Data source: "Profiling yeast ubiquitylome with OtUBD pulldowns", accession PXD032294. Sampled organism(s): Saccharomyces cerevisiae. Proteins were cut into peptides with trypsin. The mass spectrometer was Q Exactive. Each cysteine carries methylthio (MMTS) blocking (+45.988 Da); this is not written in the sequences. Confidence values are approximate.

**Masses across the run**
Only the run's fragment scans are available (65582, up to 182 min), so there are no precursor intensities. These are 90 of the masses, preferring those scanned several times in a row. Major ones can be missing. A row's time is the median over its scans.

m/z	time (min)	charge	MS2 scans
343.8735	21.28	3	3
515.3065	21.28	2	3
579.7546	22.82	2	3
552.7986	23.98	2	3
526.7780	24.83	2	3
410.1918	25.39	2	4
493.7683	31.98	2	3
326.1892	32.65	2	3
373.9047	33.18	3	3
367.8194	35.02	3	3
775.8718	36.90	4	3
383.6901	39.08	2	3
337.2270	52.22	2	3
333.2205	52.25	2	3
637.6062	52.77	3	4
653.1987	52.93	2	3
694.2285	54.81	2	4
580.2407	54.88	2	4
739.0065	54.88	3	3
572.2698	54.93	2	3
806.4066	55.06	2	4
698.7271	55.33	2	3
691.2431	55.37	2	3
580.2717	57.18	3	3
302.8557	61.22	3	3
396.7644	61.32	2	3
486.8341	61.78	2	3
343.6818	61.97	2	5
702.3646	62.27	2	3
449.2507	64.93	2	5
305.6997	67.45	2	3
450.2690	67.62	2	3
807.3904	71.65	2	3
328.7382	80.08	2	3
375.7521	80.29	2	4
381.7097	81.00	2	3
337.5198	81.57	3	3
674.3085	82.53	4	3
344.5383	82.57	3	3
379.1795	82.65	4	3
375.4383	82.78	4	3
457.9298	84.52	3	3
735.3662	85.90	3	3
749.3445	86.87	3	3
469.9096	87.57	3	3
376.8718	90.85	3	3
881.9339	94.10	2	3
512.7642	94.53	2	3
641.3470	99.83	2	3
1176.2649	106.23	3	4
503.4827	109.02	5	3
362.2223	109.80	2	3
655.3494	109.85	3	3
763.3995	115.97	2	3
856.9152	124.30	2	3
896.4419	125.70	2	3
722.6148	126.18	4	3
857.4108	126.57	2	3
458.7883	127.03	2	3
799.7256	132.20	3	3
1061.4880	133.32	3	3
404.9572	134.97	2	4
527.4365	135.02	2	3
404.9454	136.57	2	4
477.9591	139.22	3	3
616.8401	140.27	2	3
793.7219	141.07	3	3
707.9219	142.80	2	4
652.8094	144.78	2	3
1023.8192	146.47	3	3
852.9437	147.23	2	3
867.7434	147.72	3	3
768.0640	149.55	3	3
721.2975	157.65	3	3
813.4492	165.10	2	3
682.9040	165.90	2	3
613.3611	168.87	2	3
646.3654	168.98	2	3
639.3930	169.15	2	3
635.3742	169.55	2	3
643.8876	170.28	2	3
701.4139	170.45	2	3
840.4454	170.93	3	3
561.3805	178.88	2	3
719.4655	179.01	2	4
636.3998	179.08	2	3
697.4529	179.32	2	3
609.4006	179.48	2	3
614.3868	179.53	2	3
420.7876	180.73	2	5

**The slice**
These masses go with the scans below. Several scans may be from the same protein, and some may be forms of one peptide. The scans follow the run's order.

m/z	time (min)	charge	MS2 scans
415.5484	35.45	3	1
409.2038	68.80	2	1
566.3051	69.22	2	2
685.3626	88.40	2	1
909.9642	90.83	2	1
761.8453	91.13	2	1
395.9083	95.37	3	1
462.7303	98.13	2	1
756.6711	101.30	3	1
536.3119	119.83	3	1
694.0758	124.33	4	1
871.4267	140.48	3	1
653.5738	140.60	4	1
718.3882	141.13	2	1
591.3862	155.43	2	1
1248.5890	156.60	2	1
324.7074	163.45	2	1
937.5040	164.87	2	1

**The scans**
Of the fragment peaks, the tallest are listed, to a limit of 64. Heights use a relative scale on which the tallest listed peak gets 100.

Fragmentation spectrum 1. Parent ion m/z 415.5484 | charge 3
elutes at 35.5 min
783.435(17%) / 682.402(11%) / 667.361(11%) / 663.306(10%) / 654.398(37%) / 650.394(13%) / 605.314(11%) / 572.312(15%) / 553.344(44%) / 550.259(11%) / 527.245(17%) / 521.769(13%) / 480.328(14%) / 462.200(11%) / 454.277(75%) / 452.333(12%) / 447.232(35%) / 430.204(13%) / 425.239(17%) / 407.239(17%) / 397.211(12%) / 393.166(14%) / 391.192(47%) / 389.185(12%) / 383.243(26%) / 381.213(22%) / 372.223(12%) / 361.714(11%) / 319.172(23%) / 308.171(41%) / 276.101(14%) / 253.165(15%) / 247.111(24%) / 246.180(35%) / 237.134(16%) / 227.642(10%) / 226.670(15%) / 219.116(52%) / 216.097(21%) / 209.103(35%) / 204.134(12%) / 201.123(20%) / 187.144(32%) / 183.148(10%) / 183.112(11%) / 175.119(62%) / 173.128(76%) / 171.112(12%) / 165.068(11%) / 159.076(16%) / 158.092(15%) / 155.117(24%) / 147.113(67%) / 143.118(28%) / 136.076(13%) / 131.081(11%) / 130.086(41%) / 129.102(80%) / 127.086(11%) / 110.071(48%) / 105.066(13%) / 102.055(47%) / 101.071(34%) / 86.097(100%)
Annotated peaks: {"y1 +K": 147.113, "y2 +V": 246.180, "y3 +H": 383.243, "y4 +A": 454.277, "y4++": 227.642, "y5 +V": 553.344, "y6 +T": 654.398, "y7 +E": 783.435, "b2 +M[Oxidation]V": 247.111, "b4 +SQ": 462.200, "y1-H2O": 129.102, "y1-NH3": 130.086, "b2-CH4SO": 183.112, "b5-CH4SO": 527.245, "a2": 219.116, "int. VAH": 308.171, "int. VAHV": 407.239, "immonium Q": 101.071, "immonium E": 102.055, "immonium H": 110.071}
Best hit: M[Oxidation]VSQETVAHVK
Est. probability: 99%
Looks chimeric with: LRPITSEQGSR, charge 3, m/z 415.23; its peaks: y1 175.119, y3 319.172, y4 447.232, b4 480.328, y6 663.306

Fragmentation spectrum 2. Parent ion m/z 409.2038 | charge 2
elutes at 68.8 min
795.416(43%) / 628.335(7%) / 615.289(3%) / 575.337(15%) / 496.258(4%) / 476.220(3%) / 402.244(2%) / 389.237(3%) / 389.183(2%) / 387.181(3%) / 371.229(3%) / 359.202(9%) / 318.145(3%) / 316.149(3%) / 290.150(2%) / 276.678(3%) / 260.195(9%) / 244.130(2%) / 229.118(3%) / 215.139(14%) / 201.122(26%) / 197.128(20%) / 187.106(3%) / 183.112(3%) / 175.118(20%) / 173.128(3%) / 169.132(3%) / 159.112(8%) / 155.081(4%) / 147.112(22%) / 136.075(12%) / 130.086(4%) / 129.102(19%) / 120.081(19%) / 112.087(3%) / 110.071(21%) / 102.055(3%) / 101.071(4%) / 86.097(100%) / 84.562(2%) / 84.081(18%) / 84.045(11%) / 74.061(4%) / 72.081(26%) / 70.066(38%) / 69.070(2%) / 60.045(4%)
Annotated peaks: nothing assigned
Best hit: not identified

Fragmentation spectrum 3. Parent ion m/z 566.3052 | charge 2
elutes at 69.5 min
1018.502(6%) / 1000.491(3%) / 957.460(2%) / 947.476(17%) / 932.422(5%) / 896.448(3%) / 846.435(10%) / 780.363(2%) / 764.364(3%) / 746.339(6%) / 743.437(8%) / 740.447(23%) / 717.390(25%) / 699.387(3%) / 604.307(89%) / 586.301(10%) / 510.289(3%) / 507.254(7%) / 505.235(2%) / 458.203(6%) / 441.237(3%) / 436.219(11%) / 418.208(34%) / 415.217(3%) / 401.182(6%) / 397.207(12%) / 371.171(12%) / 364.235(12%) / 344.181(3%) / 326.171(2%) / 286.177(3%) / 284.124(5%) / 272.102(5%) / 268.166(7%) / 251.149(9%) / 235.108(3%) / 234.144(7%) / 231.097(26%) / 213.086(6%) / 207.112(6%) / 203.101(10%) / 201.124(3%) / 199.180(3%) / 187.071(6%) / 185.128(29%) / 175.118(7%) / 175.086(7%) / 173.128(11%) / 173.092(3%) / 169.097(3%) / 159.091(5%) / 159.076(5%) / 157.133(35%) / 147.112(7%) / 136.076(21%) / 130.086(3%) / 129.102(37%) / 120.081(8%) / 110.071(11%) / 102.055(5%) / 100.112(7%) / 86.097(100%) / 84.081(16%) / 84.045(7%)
Annotated peaks: {"y1 +R": 175.118, "y3 +QD": 418.208, "y4 +S": 505.235, "y6 +VL": 717.390, "b2 +TE": 231.097, "b3 +L": 344.181, "b4 +A": 415.217, "y3-NH3": 401.182, "b2-H2O": 213.086, "b3-H2O": 326.171, "b4-H2O": 397.207, "a2": 203.101, "immonium E-H2O": 84.045, "immonium L/I": 86.097, "immonium E": 102.055}
Best hit: TELAVLSQDR
Est. probability: 85%
Other contenders: TELALVSQDR - 10%

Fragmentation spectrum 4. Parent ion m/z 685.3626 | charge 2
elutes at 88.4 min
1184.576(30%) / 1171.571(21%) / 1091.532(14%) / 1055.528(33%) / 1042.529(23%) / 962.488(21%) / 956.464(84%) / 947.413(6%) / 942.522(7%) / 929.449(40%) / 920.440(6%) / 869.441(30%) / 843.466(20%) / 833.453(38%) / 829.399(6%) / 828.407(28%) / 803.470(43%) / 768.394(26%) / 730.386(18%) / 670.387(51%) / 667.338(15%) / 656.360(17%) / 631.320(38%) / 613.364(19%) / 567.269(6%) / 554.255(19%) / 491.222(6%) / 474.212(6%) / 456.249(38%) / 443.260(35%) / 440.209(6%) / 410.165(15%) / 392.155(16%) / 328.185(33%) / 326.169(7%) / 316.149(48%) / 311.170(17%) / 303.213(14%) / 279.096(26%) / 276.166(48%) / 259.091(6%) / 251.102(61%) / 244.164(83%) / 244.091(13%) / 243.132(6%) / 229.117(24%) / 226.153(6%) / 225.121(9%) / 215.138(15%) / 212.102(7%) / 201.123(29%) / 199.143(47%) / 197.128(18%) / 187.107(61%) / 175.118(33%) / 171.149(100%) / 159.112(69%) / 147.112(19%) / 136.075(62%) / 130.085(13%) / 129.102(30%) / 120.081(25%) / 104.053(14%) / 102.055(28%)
Annotated peaks: {"y1 +K": 147.112, "y2 +P": 244.164, "y4 +PD": 456.249, "y6 +SL": 656.360, "y8 +GD": 828.407, "y9 +T": 929.449, "y10 +L": 1042.529, "y11 +E": 1171.571, "b2 +VV": 199.143, "b3 +E": 328.185, "y1-H2O": 129.102, "y1-NH3": 130.085, "y2-H2O": 226.153, "a2": 171.149, "int. DSL": 316.149, "int. LPD": 326.169, "immonium E": 102.055}
Best hit: VVELTGDSLPDPK
Est. probability: 99%
Looks chimeric with: DYEEYGPEIVR, charge 2, m/z 685.32; its peaks: y1 175.118, b2 279.096, y5 613.364, y6 670.387, y7 833.453, y8 962.488, y9 1091.532

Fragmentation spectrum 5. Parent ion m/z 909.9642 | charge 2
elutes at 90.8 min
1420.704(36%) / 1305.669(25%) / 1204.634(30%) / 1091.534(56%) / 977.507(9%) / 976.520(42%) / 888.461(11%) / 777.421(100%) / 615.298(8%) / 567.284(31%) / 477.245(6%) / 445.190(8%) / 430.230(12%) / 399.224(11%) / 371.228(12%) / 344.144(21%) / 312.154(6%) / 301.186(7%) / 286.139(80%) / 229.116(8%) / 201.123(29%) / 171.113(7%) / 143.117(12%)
Annotated peaks: {"y3 +GPK": 301.186, "y4 +E": 430.230, "y5 +H": 567.284, "y7 +PL": 777.421, "y9 +AQ": 976.520, "y10 +D": 1091.534, "y11 +I": 1204.634, "y12 +T": 1305.669, "y13 +D": 1420.704, "b2 +AV": 171.113, "b3 +D": 286.139, "b4 +I": 399.224, "b6 +DT": 615.298, "y8-NH3": 888.461, "a2": 143.117, "a4": 371.228, "int. DI-CO": 201.123, "int. DI": 229.116, "int. DID": 344.144, "int. DIDT": 445.190, "int. PLHE": 477.245}
Best hit: AVDIDTIDAQPLHEGPK
Est. probability: 99%

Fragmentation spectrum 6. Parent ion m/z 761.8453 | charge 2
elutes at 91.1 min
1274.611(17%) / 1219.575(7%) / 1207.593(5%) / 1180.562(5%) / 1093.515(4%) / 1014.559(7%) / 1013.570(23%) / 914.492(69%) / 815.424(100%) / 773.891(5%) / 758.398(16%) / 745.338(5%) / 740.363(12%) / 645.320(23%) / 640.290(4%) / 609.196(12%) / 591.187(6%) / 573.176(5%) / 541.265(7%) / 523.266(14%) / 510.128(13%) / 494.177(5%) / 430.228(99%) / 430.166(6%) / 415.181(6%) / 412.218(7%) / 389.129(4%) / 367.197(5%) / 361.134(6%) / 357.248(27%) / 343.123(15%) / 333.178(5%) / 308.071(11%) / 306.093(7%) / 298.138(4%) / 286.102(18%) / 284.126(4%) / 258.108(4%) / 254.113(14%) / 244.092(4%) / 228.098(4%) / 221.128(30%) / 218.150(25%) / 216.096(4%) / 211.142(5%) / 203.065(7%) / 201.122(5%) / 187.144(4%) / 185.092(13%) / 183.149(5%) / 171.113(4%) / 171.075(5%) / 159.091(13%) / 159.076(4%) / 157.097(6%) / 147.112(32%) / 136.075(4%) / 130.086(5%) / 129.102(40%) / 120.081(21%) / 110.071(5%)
Annotated peaks: {"y1 +K": 147.112, "y2 +A": 218.150, "y3 +D": 333.178, "y4 +P": 430.228, "y6 +SQ": 645.320, "y7 +L": 758.398, "y8 +G": 815.424, "y9 +V": 914.492, "y10 +V": 1013.570, "y12 +GC": 1219.575, "b2 +DS": 203.065, "b4 +TG": 361.134, "b5 +C": 510.128, "b6 +V": 609.196, "y1-H2O": 129.102, "y1-NH3": 130.086, "y2-NH3": 201.122, "y4-H2O": 412.218, "y5-NH3": 541.265, "b3-H2O": 286.102, "b4-H2O": 343.123, "b6-H2O": 591.187, "int. VG": 157.097, "int. TG": 159.076, "int. GL": 171.113, "int. SQ": 216.096, "int. PDA": 284.126, "int. GCV": 306.093, "int. TGC": 308.071}
Best hit: DSTGCVVGLSQPDAK
Est. probability: 99%

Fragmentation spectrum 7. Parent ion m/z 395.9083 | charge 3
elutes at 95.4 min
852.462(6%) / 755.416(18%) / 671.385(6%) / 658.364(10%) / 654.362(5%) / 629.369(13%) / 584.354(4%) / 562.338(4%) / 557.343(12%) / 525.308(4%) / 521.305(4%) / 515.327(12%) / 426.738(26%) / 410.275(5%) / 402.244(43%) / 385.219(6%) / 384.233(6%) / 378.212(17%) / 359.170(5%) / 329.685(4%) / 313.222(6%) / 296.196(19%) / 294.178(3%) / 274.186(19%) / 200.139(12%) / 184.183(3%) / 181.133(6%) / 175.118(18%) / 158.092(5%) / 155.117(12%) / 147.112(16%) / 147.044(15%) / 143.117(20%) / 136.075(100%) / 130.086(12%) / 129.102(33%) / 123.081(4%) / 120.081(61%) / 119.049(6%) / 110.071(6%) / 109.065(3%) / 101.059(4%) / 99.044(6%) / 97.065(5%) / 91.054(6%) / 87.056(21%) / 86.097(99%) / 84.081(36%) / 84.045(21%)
Annotated peaks: {"y1 +R": 175.118, "y2 +V": 274.186, "y3 +Q": 402.244, "y4 +I": 515.327, "y5 +N": 629.369, "b3 +KLA": 313.222, "b4 +P": 410.275, "b5 +F": 557.343, "b6 +N": 671.385, "y1-NH3": 158.092, "y3-H2O": 384.233, "y3-NH3": 385.219, "b3-NH3": 296.196, "b6-NH3": 654.362, "int. PFN": 359.170, "immonium Q-NH3": 84.045, "immonium K-NH3": 84.081, "immonium L/I": 86.097, "immonium N": 87.056, "immonium F": 120.081}
Best hit: KLAPFNIQVR
Est. probability: 99%

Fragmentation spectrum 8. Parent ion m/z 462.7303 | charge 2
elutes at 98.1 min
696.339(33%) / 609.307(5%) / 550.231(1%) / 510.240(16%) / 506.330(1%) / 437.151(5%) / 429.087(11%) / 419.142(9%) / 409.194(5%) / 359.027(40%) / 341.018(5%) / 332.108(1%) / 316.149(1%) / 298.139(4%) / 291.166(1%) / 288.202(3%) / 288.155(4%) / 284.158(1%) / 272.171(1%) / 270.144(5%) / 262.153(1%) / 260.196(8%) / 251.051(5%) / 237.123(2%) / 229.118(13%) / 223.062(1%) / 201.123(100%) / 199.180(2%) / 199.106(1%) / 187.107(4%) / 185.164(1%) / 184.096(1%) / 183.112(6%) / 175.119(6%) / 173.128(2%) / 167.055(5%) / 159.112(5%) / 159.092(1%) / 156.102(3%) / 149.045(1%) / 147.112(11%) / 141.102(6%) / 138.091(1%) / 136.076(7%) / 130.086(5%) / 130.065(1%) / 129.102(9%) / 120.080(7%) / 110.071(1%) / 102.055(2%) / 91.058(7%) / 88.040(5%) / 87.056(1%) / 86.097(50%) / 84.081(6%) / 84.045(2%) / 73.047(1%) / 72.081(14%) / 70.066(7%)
Annotated peaks: {"y1 +K": 147.112, "y2 +I": 260.196, "y3 +C": 409.194, "y4 +T": 510.240, "y5 +V": 609.307, "y6 +S": 696.339, "b2 +DL": 229.118, "b3 +S": 316.149, "y1-H2O": 129.102, "y1-NH3": 130.086, "b3-H2O": 298.139, "a1": 88.040, "a2": 201.123, "a3": 288.155, "int. SV-CO": 159.112, "int. SV": 187.107, "int. TC": 251.051, "int. SVTC": 437.151, "immonium V": 72.081, "immonium K-NH3": 84.081, "immonium L/I": 86.097}
Best hit: DLSVTCIK
Est. probability: 99%

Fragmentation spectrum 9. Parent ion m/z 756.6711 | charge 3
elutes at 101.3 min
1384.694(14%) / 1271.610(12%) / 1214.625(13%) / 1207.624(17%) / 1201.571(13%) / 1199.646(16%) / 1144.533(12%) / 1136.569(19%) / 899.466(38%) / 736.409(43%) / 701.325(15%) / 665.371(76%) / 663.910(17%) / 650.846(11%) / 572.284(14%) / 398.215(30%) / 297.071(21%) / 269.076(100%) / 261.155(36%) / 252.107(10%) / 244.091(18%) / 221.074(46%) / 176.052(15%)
Annotated peaks: {"y2 +NK": 261.155, "y3 +H": 398.215, "y6 +GPL": 665.371, "y7 +A": 736.409, "y8 +Y": 899.466, "y10++ +PM[Oxidation]": 572.284, "y12 +AG": 1271.610, "y13 +L": 1384.694, "b2 +FC": 297.071, "y12-CH4SO": 1207.624, "a2": 269.076, "int. HN": 252.107}
Best hit: FCEGTYHLAGPM[Oxidation]YAGPLHNK
Est. probability: 90%

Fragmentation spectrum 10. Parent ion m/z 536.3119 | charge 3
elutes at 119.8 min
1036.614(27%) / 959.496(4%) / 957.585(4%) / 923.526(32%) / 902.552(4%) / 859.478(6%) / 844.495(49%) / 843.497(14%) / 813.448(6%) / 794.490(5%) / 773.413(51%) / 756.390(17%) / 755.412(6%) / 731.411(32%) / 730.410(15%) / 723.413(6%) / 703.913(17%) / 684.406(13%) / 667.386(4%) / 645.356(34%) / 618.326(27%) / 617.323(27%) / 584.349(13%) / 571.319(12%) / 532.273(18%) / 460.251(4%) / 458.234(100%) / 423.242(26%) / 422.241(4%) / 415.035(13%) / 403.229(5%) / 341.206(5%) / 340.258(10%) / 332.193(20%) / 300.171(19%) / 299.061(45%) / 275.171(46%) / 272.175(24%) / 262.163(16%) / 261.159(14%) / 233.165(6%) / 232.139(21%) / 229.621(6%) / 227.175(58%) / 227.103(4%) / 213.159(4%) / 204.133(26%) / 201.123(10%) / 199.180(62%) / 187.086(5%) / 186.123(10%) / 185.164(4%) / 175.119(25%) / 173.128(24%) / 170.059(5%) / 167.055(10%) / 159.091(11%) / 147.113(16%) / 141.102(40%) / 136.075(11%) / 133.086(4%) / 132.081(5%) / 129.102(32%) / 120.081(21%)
Annotated peaks: {"y1 +R": 175.119, "y2 +G": 232.139, "y4 +PE": 458.234, "y4++": 229.621, "y5 +I": 571.319, "y6 +L": 684.406, "y7 +E": 813.448, "y12++": 703.913, "b2 +TV": 201.123, "b5 +NRL": 584.349, "b6++ +P": 341.206, "b7 +I": 794.490, "b8 +E": 923.526, "b9 +L": 1036.614, "y6-NH3": 667.386, "a2": 173.128}
Best hit: TVNRLPIELIPEGR
Est. probability: 99%
Looks chimeric with: ILILGLDGAGK, charge 2, m/z 535.34; its peaks: y1 147.113, y2 204.133, b2 227.175, y3 275.171, y4 332.193, b3 340.258, y7 617.323, y8 730.410, y9 843.497

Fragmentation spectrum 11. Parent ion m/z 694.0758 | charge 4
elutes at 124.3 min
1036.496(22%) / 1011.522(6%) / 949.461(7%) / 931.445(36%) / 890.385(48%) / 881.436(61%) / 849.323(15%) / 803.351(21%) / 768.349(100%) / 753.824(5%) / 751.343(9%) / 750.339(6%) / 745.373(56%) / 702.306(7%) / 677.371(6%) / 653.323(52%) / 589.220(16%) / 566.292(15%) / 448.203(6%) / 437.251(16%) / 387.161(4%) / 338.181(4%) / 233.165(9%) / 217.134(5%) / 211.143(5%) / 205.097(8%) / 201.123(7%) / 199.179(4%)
Annotated peaks: {"y2 +YR": 338.181, "y3 +V": 437.251, "y4 +E": 566.292, "y5 +S": 653.323, "y6 +D": 768.349, "y7 +I": 881.436, "y18++": 1036.496, "b3 +RDD": 387.161, "b5 +SD": 589.220, "b6 +L": 702.306, "b7 +T": 803.351, "b8 +K": 931.445, "b16++": 890.385, "y6-H2O": 750.339}
Best hit: RDDSDLTKPFSDETGDIIDSEVYR
Est. probability: 99%

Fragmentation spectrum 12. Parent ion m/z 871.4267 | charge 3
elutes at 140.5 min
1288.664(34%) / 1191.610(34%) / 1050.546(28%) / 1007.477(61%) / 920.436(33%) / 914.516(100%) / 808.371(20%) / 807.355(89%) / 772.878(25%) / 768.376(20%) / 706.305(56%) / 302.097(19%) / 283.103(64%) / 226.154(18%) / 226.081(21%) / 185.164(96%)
Annotated peaks: {"y7": 706.305, "y8 +T": 807.355, "y9 +I": 920.436, "y10 +S": 1007.477, "y12 +IA": 1191.610, "y13 +P": 1288.664, "b8": 914.516}
Best hit: IHQSHLVVPYCPIASITGTGSNDR at M+1
Est. probability: 90%

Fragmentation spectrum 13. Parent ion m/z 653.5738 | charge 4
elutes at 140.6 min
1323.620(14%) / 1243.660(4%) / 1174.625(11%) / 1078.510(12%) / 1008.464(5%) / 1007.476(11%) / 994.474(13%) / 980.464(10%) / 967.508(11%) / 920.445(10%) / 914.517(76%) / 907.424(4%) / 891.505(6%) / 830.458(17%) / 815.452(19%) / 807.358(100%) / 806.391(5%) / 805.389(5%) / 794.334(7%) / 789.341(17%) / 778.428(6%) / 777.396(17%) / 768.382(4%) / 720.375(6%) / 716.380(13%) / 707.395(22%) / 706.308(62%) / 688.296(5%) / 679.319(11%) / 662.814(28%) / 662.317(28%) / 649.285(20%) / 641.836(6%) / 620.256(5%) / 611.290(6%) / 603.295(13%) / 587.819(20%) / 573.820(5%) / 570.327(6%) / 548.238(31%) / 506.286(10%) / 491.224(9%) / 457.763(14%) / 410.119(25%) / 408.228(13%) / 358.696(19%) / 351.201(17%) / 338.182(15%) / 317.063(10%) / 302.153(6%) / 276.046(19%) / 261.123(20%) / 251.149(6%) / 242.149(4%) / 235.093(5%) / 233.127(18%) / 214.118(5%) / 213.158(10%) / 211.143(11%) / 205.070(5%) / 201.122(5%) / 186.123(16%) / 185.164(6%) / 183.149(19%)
Annotated peaks: {"y4": 491.224, "y5 +G": 548.238, "y6 +T": 649.285, "y7 +G": 706.308, "y8 +T": 807.358, "y9 +I": 920.445, "y10 +S": 1007.476, "y11 +A": 1078.510, "b2 +IH": 251.149, "b5 +QSH": 603.295, "b5++": 302.153, "b6 +L": 716.380, "b6++": 358.696, "b7 +V": 815.452, "b7++": 408.228, "b8 +V": 914.517, "b8++": 457.763, "b9++ +P": 506.286, "b10 +Y": 1174.625, "b10++": 587.819, "b11 +C": 1323.620, "b11++": 662.317, "y7-H2O": 688.296, "y8-H2O": 789.341, "int. PI-CO": 183.149, "int. LV-CO": 185.164, "int. SI": 201.122, "int. PI": 211.143, "int. LV": 213.158, "int. PY-CO": 233.127, "int. PY": 261.123, "int. SHL": 338.182, "int. PYC": 410.119, "int. PYCPI": 620.256, "b11++ 13C": 662.814}
Best hit: IHQSHLVVPYCPIASITGTGSNDR
Est. probability: 99%

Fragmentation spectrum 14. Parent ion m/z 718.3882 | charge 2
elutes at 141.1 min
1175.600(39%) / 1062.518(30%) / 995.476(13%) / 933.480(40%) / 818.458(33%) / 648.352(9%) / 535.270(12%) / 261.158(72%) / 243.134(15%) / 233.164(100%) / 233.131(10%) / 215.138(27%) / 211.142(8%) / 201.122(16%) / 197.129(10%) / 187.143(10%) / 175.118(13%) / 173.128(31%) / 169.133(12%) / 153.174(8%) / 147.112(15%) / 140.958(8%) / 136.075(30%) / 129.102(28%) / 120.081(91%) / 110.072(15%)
Annotated peaks: {"y1 +K": 147.112, "y5": 535.270, "y6 +L": 648.352, "y8 +GI": 818.458, "y9 +N[Deamidated]": 933.480, "y10 +E": 1062.518, "y11 +L": 1175.600, "b2 +FI": 261.158, "y1-H2O": 129.102, "a2": 233.164, "int. LE-CO": 215.138, "int. LE": 243.134, "immonium F": 120.081}
Best hit: FILEN[Deamidated]GILDSVSK
Est. probability: 99%

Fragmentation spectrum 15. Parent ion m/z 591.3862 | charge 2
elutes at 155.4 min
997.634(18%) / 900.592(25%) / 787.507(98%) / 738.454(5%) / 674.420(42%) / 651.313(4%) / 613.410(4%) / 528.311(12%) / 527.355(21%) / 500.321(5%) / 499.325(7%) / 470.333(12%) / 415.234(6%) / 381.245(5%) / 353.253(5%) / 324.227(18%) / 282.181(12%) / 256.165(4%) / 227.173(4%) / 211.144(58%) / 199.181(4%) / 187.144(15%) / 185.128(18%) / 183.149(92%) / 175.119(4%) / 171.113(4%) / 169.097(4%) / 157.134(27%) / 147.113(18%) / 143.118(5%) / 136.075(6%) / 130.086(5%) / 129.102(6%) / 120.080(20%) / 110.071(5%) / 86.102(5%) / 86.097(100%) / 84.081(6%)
Annotated peaks: {"y1 +K": 147.113, "y4 +PLI": 470.333, "y5 +G": 527.355, "y6 +F": 674.420, "y7 +L": 787.507, "y8 +I": 900.592, "y9 +P": 997.634, "y9++": 499.325, "b2 +IA": 185.128, "b3 +P": 282.181, "y1-H2O": 129.102, "y1-NH3": 130.086, "a2": 157.134, "int. AP": 169.097, "int. PI-CO": 183.149, "int. IL-CO": 199.181, "int. PI": 211.144, "int. IL": 227.173, "int. PIL": 324.227, "int. LFGP": 415.234, "immonium K-NH3": 84.081, "immonium L/I": 86.097, "immonium F": 120.080}
Best hit: IAPILFGPLIK
Est. probability: 99%

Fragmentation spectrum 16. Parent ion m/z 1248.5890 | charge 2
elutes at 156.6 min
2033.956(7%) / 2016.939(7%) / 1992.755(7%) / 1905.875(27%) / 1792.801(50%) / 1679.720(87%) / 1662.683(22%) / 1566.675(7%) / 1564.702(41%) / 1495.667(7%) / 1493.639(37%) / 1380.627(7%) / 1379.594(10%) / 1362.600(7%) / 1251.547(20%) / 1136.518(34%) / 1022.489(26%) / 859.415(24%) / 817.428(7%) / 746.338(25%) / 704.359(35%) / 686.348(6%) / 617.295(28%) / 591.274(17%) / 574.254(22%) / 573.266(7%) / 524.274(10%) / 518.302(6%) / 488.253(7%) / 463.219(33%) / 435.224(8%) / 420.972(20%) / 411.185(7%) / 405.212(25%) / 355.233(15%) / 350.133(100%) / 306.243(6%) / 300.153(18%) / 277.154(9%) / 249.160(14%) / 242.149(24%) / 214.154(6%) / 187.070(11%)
Annotated peaks: {"y15": 1792.801, "y16 +L": 1905.875, "y17 +Q": 2033.956, "b2 +EG": 187.070, "b3 +L": 300.153, "b4 +Y": 463.219, "b5 +Q": 591.274, "b6 +L": 704.359, "y17-NH3": 2016.939, "b5-H2O": 573.266, "b5-NH3": 574.254, "b6-H2O": 686.348, "a4": 435.224, "int. LYQ": 405.212}
Best hit: EGLYQLVDIRDSSCQGNVIYR, carrying a sodium ion in place of a proton (+21.982 Da) at an undetermined site
Est. probability: 40%

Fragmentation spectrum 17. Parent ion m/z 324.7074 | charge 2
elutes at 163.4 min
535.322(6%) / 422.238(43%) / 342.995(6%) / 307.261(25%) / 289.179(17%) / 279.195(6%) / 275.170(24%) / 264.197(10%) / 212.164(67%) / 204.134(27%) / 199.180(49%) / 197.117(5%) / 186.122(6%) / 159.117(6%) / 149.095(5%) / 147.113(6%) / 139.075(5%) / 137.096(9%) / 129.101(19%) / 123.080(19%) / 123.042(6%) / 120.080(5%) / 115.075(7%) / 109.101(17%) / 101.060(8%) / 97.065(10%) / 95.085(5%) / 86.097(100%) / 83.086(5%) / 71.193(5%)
Annotated peaks: nothing assigned
Best hit: not identified

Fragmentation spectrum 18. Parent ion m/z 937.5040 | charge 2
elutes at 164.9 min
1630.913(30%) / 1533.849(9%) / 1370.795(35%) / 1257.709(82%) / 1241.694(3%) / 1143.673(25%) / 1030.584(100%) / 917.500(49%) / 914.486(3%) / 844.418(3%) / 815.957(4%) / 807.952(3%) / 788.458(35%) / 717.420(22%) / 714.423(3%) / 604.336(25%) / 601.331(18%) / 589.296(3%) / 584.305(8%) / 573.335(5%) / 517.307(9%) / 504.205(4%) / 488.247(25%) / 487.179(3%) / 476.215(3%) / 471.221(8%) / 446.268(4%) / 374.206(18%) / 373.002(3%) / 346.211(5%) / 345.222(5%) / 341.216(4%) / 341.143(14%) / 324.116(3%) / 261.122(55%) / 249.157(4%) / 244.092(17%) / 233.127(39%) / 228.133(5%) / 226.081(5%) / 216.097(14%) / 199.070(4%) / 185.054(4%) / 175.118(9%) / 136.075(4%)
Annotated peaks: {"y1 +R": 175.118, "y3 +GL": 345.222, "y4 +T": 446.268, "y5 +A": 517.307, "y6 +S": 604.336, "y7 +L": 717.420, "y8 +A": 788.458, "y9 +E": 917.500, "y10 +L": 1030.584, "y11 +I": 1143.673, "y12 +N": 1257.709, "y13 +I": 1370.795, "y14 +Y": 1533.849, "y15 +P": 1630.913, "y15++": 815.957, "b2 +NE": 244.092, "b3 +P": 341.143, "b4 +Y": 504.205, "b7 +INI": 844.418, "b2-H2O": 226.081, "b3-NH3": 324.116, "b4-NH3": 487.179, "a2": 216.097, "a4": 476.215, "int. IN": 228.133, "int. PY-CO": 233.127, "int. PY": 261.122, "int. INI": 341.216, "int. PYI": 374.206, "int. PYIN": 488.247, "int. PYINI": 601.331, "immonium Y": 136.075}
Best hit: NEPYINILEALSATGLR
Est. probability: 99%

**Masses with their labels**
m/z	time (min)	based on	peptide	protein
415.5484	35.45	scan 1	M[Oxidation]VSQETVAHVK	GRX2
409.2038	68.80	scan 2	no label	-
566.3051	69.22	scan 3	TELAVLSQDR	a variant or close relative of SLH1
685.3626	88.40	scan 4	VVELTGDSLPDPK	SLH1
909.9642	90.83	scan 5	AVDIDTIDAQPLHEGPK	VBA4
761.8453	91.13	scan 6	DSTGCVVGLSQPDAK	POM152
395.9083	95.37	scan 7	KLAPFNIQVR	SLH1
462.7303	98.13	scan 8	DLSVTCIK	TRM1
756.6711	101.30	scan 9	FCEGTYHLAGPM[Oxidation]YAGPLHNK	TRM1
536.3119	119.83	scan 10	TVNRLPIELIPEGR	TRS130
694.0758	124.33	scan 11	RDDSDLTKPFSDETGDIIDSEVYR	YTA12
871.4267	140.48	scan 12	IHQSHLVVPYCPIASITGTGSNDR at M+1	POM152
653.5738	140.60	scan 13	IHQSHLVVPYCPIASITGTGSNDR	POM152
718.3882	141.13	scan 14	FILEN[Deamidated]GILDSVSK	PSY2
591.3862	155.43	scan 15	IAPILFGPLIK	PSY2
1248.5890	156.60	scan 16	EGLYQLVDIRDSSCQGNVIYR with a sodium ion in place of a proton (+21.982 Da); the site is not settled (only a guess)	POM152, if the peptide is right
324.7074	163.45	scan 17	no label	-
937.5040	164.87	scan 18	NEPYINILEALSATGLR	TRM1

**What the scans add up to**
- Scans 3, 4 and 7: 3 peptides of RQC trigger complex helicase SLH1 (SLH1, P53327) or of its close relatives.
- Scans 6, 12 and 13: 2 peptides of Nucleoporin POM152 (POM152, P39685). These scans cover residues 368-391 and 800-814 of its 1337 residues. Scan 16 may belong here too.
- Scans 8, 9 and 18: 3 peptides of tRNA (guanine(26)-N(2))-dimethyltransferase, mitochondrial (TRM1, P15565). These scans cover residues 71-78, 130-146 and 372-391 of its 570 residues.
- Scans 14 and 15: 2 peptides of Serine/threonine-protein phosphatase 4 regulatory subunit 3 (PSY2, P40164). These scans cover residues 576-586 and 632-644 of its 858 residues.